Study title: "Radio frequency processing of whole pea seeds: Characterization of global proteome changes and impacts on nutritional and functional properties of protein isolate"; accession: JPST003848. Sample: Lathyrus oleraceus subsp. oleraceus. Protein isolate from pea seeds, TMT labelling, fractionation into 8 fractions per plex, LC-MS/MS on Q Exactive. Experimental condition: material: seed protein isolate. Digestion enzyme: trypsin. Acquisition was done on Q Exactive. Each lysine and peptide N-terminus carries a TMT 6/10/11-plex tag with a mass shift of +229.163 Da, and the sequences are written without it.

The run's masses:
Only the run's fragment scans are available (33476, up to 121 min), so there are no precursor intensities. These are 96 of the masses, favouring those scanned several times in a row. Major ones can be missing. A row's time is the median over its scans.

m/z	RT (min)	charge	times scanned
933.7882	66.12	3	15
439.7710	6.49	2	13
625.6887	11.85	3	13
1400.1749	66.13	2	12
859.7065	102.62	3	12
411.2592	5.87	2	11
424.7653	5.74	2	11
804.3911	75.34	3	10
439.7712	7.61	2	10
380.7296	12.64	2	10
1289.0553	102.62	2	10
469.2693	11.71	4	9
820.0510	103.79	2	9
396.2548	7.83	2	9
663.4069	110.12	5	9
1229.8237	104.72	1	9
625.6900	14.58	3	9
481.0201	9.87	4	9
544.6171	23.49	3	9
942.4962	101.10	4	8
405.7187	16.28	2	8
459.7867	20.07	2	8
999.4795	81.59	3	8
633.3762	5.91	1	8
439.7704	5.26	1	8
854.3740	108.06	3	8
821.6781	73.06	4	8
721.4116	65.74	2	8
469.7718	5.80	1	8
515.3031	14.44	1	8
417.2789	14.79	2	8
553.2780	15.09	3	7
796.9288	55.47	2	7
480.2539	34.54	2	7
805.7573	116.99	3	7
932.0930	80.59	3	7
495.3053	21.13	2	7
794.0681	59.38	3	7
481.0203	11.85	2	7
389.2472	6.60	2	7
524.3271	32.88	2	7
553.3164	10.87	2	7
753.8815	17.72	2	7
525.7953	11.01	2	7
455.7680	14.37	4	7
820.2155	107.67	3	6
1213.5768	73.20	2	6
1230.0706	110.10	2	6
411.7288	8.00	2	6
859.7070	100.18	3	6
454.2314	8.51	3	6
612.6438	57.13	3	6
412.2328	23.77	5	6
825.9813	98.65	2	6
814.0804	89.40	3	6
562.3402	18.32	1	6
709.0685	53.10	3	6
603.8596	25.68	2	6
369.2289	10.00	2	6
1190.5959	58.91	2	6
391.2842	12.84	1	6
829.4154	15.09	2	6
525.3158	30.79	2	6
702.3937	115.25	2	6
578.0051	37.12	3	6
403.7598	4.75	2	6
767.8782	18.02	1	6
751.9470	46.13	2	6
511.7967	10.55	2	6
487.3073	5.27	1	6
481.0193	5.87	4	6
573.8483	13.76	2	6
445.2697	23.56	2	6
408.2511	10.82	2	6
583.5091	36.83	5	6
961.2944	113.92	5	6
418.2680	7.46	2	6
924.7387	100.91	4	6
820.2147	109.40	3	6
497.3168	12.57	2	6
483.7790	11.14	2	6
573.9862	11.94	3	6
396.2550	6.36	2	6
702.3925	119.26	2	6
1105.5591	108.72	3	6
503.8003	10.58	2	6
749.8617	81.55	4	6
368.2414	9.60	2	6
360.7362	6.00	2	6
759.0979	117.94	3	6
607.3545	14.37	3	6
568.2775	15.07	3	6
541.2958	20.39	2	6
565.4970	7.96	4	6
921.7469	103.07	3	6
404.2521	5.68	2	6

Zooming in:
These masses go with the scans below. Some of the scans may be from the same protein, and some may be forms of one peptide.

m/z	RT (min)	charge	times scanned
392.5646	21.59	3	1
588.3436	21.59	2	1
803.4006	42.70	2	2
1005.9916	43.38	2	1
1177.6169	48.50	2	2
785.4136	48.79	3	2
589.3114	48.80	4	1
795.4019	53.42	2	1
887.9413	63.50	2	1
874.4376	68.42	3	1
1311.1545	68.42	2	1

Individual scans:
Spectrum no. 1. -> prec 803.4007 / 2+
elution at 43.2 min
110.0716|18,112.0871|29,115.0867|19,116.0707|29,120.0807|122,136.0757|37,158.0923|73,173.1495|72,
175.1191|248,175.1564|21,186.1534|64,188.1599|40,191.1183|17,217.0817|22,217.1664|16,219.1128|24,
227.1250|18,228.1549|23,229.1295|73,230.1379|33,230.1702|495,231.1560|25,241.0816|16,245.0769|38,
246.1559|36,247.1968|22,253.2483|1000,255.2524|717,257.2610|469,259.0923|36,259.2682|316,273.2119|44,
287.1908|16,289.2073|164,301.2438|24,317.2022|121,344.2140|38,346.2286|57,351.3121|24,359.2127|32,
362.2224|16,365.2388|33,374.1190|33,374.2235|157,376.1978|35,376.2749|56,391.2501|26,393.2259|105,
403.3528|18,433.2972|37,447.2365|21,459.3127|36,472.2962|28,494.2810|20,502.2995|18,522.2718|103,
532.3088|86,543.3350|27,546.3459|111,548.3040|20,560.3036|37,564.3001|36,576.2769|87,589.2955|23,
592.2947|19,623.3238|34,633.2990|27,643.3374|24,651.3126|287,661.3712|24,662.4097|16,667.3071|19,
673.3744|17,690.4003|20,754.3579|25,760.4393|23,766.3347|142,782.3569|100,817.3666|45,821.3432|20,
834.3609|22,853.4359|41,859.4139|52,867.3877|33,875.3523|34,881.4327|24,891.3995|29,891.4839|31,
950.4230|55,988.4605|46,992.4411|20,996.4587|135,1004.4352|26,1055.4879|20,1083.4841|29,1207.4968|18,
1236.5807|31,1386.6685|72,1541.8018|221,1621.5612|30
Identified fragments: y(1) +K at 376.27, b(1) +Y at 393.23, b(2) +E at 522.27, b(3) +E at 651.31, b(4) +M at 782.36, b(5) +V at 881.43, b(6) +D at 996.46, b(7) +S at 1083.48, y(2)-CH4SO at 459.31, y(3)-CH4SO at 546.35, y(4)-CH4SO at 661.37, y(5)-CH4SO at 760.44, y(6)-CH4SO at 891.48, b(3)-H2O at 633.30, a(1) at 365.24, a(2) at 494.28, a(3) at 623.32, a(4) at 754.36, a(5) at 853.44, a(7) at 1055.49, imm Y at 136.08, whole tag at 230.17
Potential peptides:
  YEEMVDSM(+15.99)K	0.90

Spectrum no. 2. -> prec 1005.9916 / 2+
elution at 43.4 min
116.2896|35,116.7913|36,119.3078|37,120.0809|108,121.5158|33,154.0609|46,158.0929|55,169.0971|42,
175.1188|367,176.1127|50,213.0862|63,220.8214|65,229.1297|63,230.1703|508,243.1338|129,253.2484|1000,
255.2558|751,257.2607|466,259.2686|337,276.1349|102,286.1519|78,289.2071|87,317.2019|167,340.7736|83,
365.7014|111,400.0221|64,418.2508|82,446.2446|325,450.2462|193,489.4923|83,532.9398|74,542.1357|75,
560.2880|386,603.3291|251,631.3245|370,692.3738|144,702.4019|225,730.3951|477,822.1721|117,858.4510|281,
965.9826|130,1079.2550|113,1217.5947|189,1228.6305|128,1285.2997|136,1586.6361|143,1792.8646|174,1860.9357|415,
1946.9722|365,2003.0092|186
Identified fragments: y(1) +R at 175.12, y(3) +FQ at 450.25, y(5) +LE at 692.37, b(1) +S at 317.20, b(2) +E at 446.24, b(3) +N at 560.29, b(4) +A at 631.32, b(5) +V at 730.40, b(6) +Q at 858.45, y(1)-NH3 at 158.09, y(2)-NH3 at 286.15, y(10)-CH4SO at 1217.59, a(1) at 289.21, a(2) at 418.25, a(4) at 603.33, a(5) at 702.40, imm F at 120.08, whole tag at 230.17
Potential peptides:
  SENAVQANM(+15.99)ELEFQR	0.99

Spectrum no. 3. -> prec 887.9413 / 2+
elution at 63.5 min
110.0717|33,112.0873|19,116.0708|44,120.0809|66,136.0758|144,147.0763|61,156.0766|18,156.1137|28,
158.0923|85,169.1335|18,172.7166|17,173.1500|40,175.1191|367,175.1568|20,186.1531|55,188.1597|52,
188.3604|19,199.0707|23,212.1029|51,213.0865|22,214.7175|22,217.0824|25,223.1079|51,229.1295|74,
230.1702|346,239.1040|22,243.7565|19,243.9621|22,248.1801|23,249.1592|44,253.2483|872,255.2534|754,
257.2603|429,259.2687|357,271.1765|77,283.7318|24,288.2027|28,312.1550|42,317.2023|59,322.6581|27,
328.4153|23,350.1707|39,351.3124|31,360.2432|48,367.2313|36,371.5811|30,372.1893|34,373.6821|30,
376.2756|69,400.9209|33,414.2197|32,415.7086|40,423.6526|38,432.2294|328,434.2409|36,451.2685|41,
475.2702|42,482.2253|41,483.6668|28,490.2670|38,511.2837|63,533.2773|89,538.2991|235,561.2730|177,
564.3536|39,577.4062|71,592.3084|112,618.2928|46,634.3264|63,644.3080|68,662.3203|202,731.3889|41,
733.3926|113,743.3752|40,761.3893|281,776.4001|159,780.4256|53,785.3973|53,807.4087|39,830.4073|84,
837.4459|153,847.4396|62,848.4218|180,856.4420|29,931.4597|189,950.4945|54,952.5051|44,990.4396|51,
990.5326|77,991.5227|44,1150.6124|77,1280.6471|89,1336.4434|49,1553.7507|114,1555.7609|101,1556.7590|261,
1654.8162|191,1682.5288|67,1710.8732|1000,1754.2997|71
Identified fragments: y(1) +R at 175.12, y(2) +L at 288.20, y(3) +Y at 451.27, y(4) +S at 538.30, y(6) +IE at 780.43, b(1) +S at 317.20, b(2) +D at 432.23, b(3) +E at 561.27, b(4) +T at 662.32, b(5) +V at 761.39, b(6) +S at 848.42, y(1)-NH3 at 158.09, y(2)-NH3 at 271.18, y(3)-NH3 at 434.24, y(8)-CH4SO at 950.49, y(10)-CH4SO at 1150.61, b(2)-H2O at 414.22, b(4)-H2O at 644.31, b(5)-H2O at 743.38, b(6)-H2O at 830.41, b(7)-CH4SO at 931.46, a(3) at 533.28, a(4) at 634.33, a(5) at 733.39, imm R-NH3 at 112.09, imm Y at 136.08, whole tag at 230.17
Potential peptides:
  SDETVSM(+15.99)IESYLR	0.99

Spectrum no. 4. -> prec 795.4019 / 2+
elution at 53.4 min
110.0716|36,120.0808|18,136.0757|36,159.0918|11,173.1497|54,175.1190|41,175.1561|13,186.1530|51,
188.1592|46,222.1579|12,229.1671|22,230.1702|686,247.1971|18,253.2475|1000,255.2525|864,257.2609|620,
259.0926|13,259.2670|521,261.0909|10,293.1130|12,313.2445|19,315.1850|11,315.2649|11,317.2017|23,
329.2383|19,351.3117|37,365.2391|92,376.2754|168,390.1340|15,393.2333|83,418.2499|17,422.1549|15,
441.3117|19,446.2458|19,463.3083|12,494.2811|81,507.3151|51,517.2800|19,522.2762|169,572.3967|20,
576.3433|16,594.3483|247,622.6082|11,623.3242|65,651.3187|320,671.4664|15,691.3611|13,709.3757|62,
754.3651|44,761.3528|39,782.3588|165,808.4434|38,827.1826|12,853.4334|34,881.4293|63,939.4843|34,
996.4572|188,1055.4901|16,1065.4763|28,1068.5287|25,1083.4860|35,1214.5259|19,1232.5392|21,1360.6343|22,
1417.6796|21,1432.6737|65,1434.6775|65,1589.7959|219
Against scan 1, the neutral mass is about 16.00 Da lighter. The peaks in common include scan 1's b(1), b(2), b(3), b(4), b(5), b(6), b(7) and y(1).
Identified fragments: y(1) +K at 376.28, y(2) +M at 507.32, y(3) +S at 594.35, y(4) +D at 709.38, y(5) +V at 808.44, y(6) +M at 939.48, y(7) +E at 1068.53, b(1) +Y at 393.23, b(2) +E at 522.28, b(3) +E at 651.32, b(4) +M at 782.36, b(5) +V at 881.43, b(6) +D at 996.46, b(7) +S at 1083.49, b(8) +M at 1214.53, y(3)-H2O at 576.34, y(4)-H2O at 691.36, b(7)-H2O at 1065.48, a(1) at 365.24, a(2) at 494.28, a(3) at 623.32, a(4) at 754.37, a(5) at 853.43, a(7) at 1055.49, parent at 1589.80, int. EEM at 390.13, imm Y at 136.08, whole tag at 230.17
Potential peptides:
  YEEMVDSMK	0.99

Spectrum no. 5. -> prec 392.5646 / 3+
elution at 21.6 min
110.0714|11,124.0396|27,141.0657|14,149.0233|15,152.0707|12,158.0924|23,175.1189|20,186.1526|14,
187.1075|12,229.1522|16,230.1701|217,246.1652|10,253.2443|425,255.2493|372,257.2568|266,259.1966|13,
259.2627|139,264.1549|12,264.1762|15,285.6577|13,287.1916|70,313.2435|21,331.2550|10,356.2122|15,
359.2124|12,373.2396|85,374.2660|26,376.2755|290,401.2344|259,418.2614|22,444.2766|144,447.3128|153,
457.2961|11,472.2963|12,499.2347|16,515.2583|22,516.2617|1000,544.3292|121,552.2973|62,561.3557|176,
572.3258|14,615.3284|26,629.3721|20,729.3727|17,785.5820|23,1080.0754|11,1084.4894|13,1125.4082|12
Identified fragments: y(1) +K at 376.28, y(2) +A at 447.31, y(3) +N at 561.36, b(1) +G at 287.19, b(2) +N at 401.23, b(3) +D at 516.26, b(4) +V at 615.33, b(5) +N at 729.37, y(3)-NH3 at 544.33, b(3)-NH3 at 499.23, a(1) at 259.20, a(2) at 373.24, whole tag at 230.17
Potential peptides:
  GNDVNAK	0.99

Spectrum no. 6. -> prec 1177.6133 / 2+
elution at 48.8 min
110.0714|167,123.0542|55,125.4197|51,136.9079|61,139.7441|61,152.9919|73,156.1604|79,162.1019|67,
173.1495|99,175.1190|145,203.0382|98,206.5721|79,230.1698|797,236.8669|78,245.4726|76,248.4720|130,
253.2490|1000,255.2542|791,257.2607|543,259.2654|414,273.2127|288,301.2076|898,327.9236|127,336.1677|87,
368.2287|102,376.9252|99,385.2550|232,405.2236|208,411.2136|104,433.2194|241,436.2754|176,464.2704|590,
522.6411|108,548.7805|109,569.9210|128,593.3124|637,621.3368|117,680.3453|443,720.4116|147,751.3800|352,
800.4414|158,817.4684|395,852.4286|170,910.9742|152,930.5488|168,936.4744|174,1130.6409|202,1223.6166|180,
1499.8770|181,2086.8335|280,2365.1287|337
Identified fragments: y(1) +R at 175.12, y(3) +PI at 385.26, y(6) +PTH at 720.41, y(7) +P at 817.47, y(8) +L at 930.55, y(10) +AE at 1130.64, b(1) +A at 301.21, b(2) +Y at 464.27, b(3) +E at 593.31, b(4) +S at 680.35, b(5) +A at 751.38, b(6) +T at 852.43, y(3)-NH3 at 368.23, y(7)-NH3 at 800.44, y(11)-H2O++ at 621.34, a(1) at 273.21, a(2) at 436.28, int. PTH at 336.17, int. PPTH at 433.22, imm H at 110.07, whole tag at 230.17
Potential peptides:
  AYESATTAAEAELPPTHPIR	0.99

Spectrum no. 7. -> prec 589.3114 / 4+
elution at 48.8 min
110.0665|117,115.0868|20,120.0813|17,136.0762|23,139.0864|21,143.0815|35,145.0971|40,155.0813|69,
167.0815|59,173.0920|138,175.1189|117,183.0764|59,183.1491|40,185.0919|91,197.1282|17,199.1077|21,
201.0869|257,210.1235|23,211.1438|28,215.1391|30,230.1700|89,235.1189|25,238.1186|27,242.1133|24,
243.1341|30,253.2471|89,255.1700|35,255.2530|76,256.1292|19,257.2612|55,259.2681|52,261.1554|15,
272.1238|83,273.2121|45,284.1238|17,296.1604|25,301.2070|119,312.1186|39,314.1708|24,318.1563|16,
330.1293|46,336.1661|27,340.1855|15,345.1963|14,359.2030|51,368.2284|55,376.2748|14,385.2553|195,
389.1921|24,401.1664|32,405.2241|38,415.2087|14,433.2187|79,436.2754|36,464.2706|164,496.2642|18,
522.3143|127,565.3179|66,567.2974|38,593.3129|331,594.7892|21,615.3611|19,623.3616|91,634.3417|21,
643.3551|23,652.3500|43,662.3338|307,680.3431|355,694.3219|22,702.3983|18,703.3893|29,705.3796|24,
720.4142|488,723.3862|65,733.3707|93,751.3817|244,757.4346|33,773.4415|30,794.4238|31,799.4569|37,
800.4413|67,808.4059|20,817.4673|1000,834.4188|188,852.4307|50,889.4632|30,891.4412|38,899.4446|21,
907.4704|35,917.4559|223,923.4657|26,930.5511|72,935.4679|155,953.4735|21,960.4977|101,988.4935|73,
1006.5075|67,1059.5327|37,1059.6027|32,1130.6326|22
Same neutral mass as scan 6, at another charge and at about the same time. Shared peaks include scan 6's b(5), b(6), y(1), y(3), y(6), y(7), y(8) and y(10).
Identified fragments: y(1) +R at 175.12, y(3) +PI at 385.26, y(4) +H at 522.31, y(5) +T at 623.36, y(6) +P at 720.41, y(7) +P at 817.47, y(8) +L at 930.55, y(9) +E at 1059.60, y(10) +A at 1130.63, b(1) +A at 301.21, b(2) +Y at 464.27, b(3) +E at 593.31, b(4) +S at 680.34, b(5) +A at 751.38, b(6) +T at 852.43, b(7) +T at 953.47, y(3)-NH3 at 368.23, y(6)-H2O at 702.40, y(6)-NH3 at 703.39, y(7)-H2O at 799.46, y(7)-NH3 at 800.44, b(4)-H2O at 662.33, b(5)-H2O at 733.37, b(6)-H2O at 834.42, b(7)-H2O at 935.47, b(8)-H2O at 1006.51, a(1) at 273.21, a(2) at 436.28, a(3) at 565.32, a(4) at 652.35, a(5) at 723.39, int. AA-CO at 115.09, int. AA at 143.08, int. AT-CO at 145.10, int. AT-H2O at 155.08, int. AT at 173.09, int. AE-H2O at 183.08, int. LP-CO at 183.15, int. PT at 199.11, int. AE at 201.09, int. LP at 211.14, int. EL-CO at 215.14, int. HP at 235.12, int. EL at 243.13, int. AAE at 272.12, int. PPT at 296.16, int. EAE-H2O at 312.12, int. AEL at 314.17, int. PTH-H2O at 318.16, int. EAE at 330.13, int. PTH at 336.17, int. ELP at 340.19, int. AEAE at 401.17, int. PPTH at 433.22, int. PPTHPI at 643.36, imm Y at 136.08, whole tag at 230.17
Potential peptides:
  AYESATTAAEAELPPTHPIR	0.99

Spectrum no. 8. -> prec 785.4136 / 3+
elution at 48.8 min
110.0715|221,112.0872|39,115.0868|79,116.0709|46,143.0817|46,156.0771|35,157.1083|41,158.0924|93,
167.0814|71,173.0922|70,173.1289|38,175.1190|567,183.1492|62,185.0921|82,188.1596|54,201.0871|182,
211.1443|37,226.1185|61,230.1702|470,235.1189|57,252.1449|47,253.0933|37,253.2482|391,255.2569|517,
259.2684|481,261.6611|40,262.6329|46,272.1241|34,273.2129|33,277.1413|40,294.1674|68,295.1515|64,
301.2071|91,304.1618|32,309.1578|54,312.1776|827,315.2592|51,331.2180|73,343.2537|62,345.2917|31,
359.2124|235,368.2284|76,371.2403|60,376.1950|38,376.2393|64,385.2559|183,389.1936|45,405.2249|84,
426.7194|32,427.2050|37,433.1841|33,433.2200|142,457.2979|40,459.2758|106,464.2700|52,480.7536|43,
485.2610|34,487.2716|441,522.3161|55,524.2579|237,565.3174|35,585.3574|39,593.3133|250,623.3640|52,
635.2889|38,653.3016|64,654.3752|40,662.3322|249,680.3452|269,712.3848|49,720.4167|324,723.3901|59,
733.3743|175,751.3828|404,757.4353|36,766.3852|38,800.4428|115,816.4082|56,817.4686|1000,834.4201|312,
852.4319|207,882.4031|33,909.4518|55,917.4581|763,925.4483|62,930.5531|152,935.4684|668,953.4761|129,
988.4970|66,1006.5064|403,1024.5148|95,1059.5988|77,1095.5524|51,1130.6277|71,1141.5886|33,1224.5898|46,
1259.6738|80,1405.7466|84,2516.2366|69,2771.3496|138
Same neutral mass as scan 7, at another charge and at about the same time. Recurring here: scan 7's y(3), y(4), y(5), y(6), y(7), y(8), y(9) and y(10).
Identified fragments: y(1) +R at 175.12, y(3) +PI at 385.26, y(4) +H at 522.32, y(4)++ at 261.66, y(5) +T at 623.36, y(6) +P at 720.42, y(7) +P at 817.47, y(8) +L at 930.55, y(9) +E at 1059.60, y(10) +A at 1130.63, y(11) +E at 1259.67, b(1) +A at 301.21, b(2) +Y at 464.27, b(3) +E at 593.31, b(4) +S at 680.35, b(5) +A at 751.38, b(6) +T at 852.43, b(7) +T at 953.48, b(8) +A at 1024.51, b(9) +A at 1095.55, b(10) +E at 1224.59, y(1)-H2O at 157.11, y(1)-NH3 at 158.09, y(3)-NH3 at 368.23, y(7)-NH3 at 800.44, b(4)-H2O at 662.33, b(5)-H2O at 733.37, b(6)-H2O at 834.42, b(7)-H2O at 935.47, b(8)-H2O at 1006.51, a(1) at 273.21, a(3) at 565.32, a(5) at 723.39, int. AA-CO at 115.09, int. AA at 143.08, int. AT at 173.09, int. LP-CO at 183.15, int. AE at 201.09, int. LP at 211.14, int. HP at 235.12, int. AAE at 272.12, int. PPTH at 433.22, imm H at 110.07, imm R-NH3 at 112.09, whole tag at 230.17
Potential peptides:
  AYESATTAAEAELPPTHPIR	0.99

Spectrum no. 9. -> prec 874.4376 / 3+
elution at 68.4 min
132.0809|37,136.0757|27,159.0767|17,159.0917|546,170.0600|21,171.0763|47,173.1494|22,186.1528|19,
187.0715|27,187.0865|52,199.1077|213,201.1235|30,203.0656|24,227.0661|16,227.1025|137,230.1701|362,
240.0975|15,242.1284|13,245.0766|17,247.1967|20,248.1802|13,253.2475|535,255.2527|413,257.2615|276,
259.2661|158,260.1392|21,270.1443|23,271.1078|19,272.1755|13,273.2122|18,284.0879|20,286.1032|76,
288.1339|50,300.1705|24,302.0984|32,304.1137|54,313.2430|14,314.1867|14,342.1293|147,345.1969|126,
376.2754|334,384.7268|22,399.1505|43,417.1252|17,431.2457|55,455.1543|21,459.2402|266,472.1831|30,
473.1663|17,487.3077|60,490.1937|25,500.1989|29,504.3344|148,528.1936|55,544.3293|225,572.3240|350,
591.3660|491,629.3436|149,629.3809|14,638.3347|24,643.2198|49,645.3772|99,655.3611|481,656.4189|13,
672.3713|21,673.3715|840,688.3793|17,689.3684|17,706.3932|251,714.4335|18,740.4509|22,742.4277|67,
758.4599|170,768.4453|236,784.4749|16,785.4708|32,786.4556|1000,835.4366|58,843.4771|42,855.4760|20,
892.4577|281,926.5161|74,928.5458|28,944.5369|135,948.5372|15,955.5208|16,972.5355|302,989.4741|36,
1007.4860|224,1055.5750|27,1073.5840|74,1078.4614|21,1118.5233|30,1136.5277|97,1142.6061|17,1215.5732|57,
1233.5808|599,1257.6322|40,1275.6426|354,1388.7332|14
Identified fragments: y(1) +K at 376.28, y(2) +Q at 504.33, y(3) +S at 591.37, y(4) +D at 706.39, y(5) +E at 835.44, y(6) +G at 892.46, y(7) +D at 1007.49, y(8) +E at 1136.53, y(9) +P at 1233.58, b(1) +D at 345.20, b(2) +N at 459.24, b(3) +L at 572.32, b(4) +T at 673.37, b(5) +L at 786.46, b(6) +W at 972.54, b(7) +T at 1073.58, b(9) +SD at 1275.64, b(10) +I at 1388.73, y(2)-NH3 at 487.31, y(4)-H2O at 688.38, y(4)-NH3 at 689.37, y(7)-H2O at 989.47, y(8)-H2O at 1118.52, y(9)-H2O at 1215.57, b(4)-H2O at 655.36, b(5)-H2O at 768.45, b(7)-H2O at 1055.58, b(8)-H2O at 1142.61, b(9)-H2O at 1257.63, a(2) at 431.25, a(3) at 544.33, a(4) at 645.38, a(5) at 758.46, a(6) at 944.54, int. GE-CO at 159.08, int. GE at 187.07, int. PE-CO at 199.11, int. SD at 203.07, int. ED-H2O at 227.07, int. PE at 227.10, int. ED at 245.08, int. WT-CO at 260.14, int. LW-CO at 272.18, int. EDG-H2O at 284.09, int. TSD-H2O at 286.10, int. WT at 288.13, int. LW at 300.17, int. EDG at 302.10, int. TSD at 304.11, int. PED at 342.13, int. PEDG at 399.15, int. DGED at 417.13, int. WTSD at 490.19, int. PEDGE at 528.19, int. PEDGED at 643.22, imm W at 159.09, whole tag at 230.17
Potential peptides:
  DNLTLWTSDIPEDGEDSQK	0.99

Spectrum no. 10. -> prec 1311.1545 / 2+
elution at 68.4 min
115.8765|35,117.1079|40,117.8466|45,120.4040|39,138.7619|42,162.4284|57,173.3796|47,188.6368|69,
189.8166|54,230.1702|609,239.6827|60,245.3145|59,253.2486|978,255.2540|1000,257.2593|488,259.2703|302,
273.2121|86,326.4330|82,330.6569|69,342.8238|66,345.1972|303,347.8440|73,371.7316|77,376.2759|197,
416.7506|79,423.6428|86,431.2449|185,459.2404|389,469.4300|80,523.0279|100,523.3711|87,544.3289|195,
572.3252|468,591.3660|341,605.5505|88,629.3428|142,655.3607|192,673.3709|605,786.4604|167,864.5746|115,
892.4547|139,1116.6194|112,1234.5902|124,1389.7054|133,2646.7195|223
Same neutral mass as scan 9, at another charge and at about the same time. Shared peaks include scan 9's b(1), b(2), b(3), b(4), b(5), y(1), y(3) and y(6).
Identified fragments: y(1) +K at 376.28, y(3) +SQ at 591.37, y(6) +GED at 892.45, b(1) +D at 345.20, b(2) +N at 459.24, b(3) +L at 572.33, b(4) +T at 673.37, b(5) +L at 786.46, b(4)-H2O at 655.36, a(2) at 431.24, a(3) at 544.33, whole tag at 230.17
Potential peptides:
  DNLTLWTSDIPEDGEDSQK	0.90

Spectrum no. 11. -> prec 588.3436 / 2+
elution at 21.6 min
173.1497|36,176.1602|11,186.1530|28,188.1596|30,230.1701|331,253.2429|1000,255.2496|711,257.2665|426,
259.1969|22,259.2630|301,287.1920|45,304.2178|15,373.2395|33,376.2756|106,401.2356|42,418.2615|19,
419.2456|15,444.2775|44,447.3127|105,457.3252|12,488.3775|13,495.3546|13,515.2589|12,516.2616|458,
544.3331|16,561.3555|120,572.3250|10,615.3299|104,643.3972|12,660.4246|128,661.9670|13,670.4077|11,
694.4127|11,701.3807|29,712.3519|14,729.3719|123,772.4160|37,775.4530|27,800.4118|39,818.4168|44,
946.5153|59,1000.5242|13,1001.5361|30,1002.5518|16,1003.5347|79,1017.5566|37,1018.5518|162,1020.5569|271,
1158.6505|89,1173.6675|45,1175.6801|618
Same neutral mass as scan 5, at another charge and at about the same time. Recurring here: that scan's b(1), b(2), b(3), b(4), b(5), y(1), y(2) and y(3).
Identified fragments: y(1) +K at 376.28, y(2) +A at 447.31, y(3) +N at 561.36, y(4) +V at 660.42, y(5) +D at 775.45, b(1) +G at 287.19, b(2) +N at 401.24, b(3) +D at 516.26, b(4) +V at 615.33, b(5) +N at 729.37, b(6) +A at 800.41, y(3)-NH3 at 544.33, y(4)-NH3 at 643.40, b(5)-NH3 at 712.35, a(1) at 259.20, a(2) at 373.24, a(5) at 701.38, a(6) at 772.42, parent at 1175.68, whole tag at 230.17
Potential peptides:
  GNDVNAK	0.99

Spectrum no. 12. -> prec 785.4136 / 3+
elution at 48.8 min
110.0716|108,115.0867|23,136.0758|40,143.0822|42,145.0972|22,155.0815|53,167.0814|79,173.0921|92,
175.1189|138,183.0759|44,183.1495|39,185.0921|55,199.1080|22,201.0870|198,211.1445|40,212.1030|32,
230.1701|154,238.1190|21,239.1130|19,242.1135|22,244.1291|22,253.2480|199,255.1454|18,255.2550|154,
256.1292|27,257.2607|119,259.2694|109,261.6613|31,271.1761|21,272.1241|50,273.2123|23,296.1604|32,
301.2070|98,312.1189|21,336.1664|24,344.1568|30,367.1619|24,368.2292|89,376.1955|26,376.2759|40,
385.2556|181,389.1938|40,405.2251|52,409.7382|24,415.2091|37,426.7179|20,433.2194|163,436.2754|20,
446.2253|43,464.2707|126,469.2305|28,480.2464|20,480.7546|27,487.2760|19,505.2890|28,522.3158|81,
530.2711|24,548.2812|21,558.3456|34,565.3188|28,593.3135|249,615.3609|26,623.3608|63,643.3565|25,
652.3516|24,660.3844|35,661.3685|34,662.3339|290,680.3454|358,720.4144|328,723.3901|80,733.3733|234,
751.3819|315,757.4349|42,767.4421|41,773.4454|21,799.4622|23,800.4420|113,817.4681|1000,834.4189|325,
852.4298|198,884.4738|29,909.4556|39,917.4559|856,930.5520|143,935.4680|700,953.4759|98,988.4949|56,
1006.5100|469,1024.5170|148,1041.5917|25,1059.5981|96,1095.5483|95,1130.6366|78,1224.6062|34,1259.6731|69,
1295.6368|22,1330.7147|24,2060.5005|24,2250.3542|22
Same precursor as scan 8 and at about the same time. Recurring here: that scan's y(4)++, y(5), y(6), y(7), y(8), y(9), y(10) and y(11).
Identified fragments: y(1) +R at 175.12, y(3) +PI at 385.26, y(4) +H at 522.32, y(4)++ at 261.66, y(5) +T at 623.36, y(6) +P at 720.41, y(7) +P at 817.47, y(8) +L at 930.55, y(9) +E at 1059.60, y(10) +A at 1130.64, y(11) +E at 1259.67, y(12) +A at 1330.71, b(1) +A at 301.21, b(2) +Y at 464.27, b(3) +E at 593.31, b(4) +S at 680.35, b(5) +A at 751.38, b(6) +T at 852.43, b(7) +T at 953.48, b(8) +A at 1024.52, b(9) +A at 1095.55, b(11) +EA at 1295.64, y(2)-NH3 at 271.18, y(3)-NH3 at 368.23, y(4)-NH3 at 505.29, y(7)-H2O at 799.46, y(7)-NH3 at 800.44, y(9)-H2O at 1041.59, b(4)-H2O at 662.33, b(5)-H2O at 733.37, b(6)-H2O at 834.42, b(7)-H2O at 935.47, b(8)-H2O at 1006.51, a(1) at 273.21, a(2) at 436.28, a(3) at 565.32, a(4) at 652.35, a(5) at 723.39, int. AA-CO at 115.09, int. AA at 143.08, int. AT-CO at 145.10, int. AT-H2O at 155.08, int. AT at 173.09, int. AE-H2O at 183.08, int. LP-CO at 183.15, int. PT at 199.11, int. AE at 201.09, int. LP at 211.14, int. TH at 239.11, int. TAA at 244.13, int. AAE at 272.12, int. PPT at 296.16, int. PTH at 336.17, int. PPTH at 433.22, int. PPTHP at 530.27, int. PPTHPI at 643.36, imm H at 110.07, imm Y at 136.08, whole tag at 230.17
Potential peptides:
  AYESATTAAEAELPPTHPIR	0.99

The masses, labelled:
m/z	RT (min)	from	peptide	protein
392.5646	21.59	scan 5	GNDVNAK	14-3-3 domain-containing protein (A0A9D4X6D3)
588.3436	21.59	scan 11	GNDVNAK	14-3-3 domain-containing protein (A0A9D4X6D3)
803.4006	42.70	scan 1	YEEMVDSM(+15.99)K	14-3-3 domain-containing protein (A0A9D4X6D3)
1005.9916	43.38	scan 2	SENAVQANM(+15.99)ELEFQR	Aconitate hydratase (A0A9D4YK54)
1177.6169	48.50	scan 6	AYESATTAAEAELPPTHPIR	14-3-3 domain-containing protein (A0A9D4X6D3)
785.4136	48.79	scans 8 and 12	AYESATTAAEAELPPTHPIR	14-3-3 domain-containing protein (A0A9D4X6D3)
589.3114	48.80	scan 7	AYESATTAAEAELPPTHPIR	14-3-3 domain-containing protein (A0A9D4X6D3)
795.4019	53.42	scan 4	YEEMVDSMK	14-3-3 domain-containing protein (A0A9D4X6D3)
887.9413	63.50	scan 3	SDETVSM(+15.99)IESYLR	Aconitate hydratase (A0A9D4YK54)
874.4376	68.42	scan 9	DNLTLWTSDIPEDGEDSQK	14-3-3 domain-containing protein (A0A9D4X6D3)
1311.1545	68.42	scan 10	DNLTLWTSDIPEDGEDSQK	14-3-3 domain-containing protein (A0A9D4X6D3)

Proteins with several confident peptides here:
- Scans 1, 4, 5, 6, 7, 8, 9, 10, 11 and 12: 4 peptides of 14-3-3 domain-containing protein (KIW84_057614, A0A9D4X6D3). These scans cover residues 23-31, 77-83, 154-173 and 229-247 of its 261 residues.
- Scans 2 and 3: 2 peptides of Aconitate hydratase (KIW84_024425, A0A9D4YK54). These scans cover residues 140-154 and 331-343 of its 901 residues.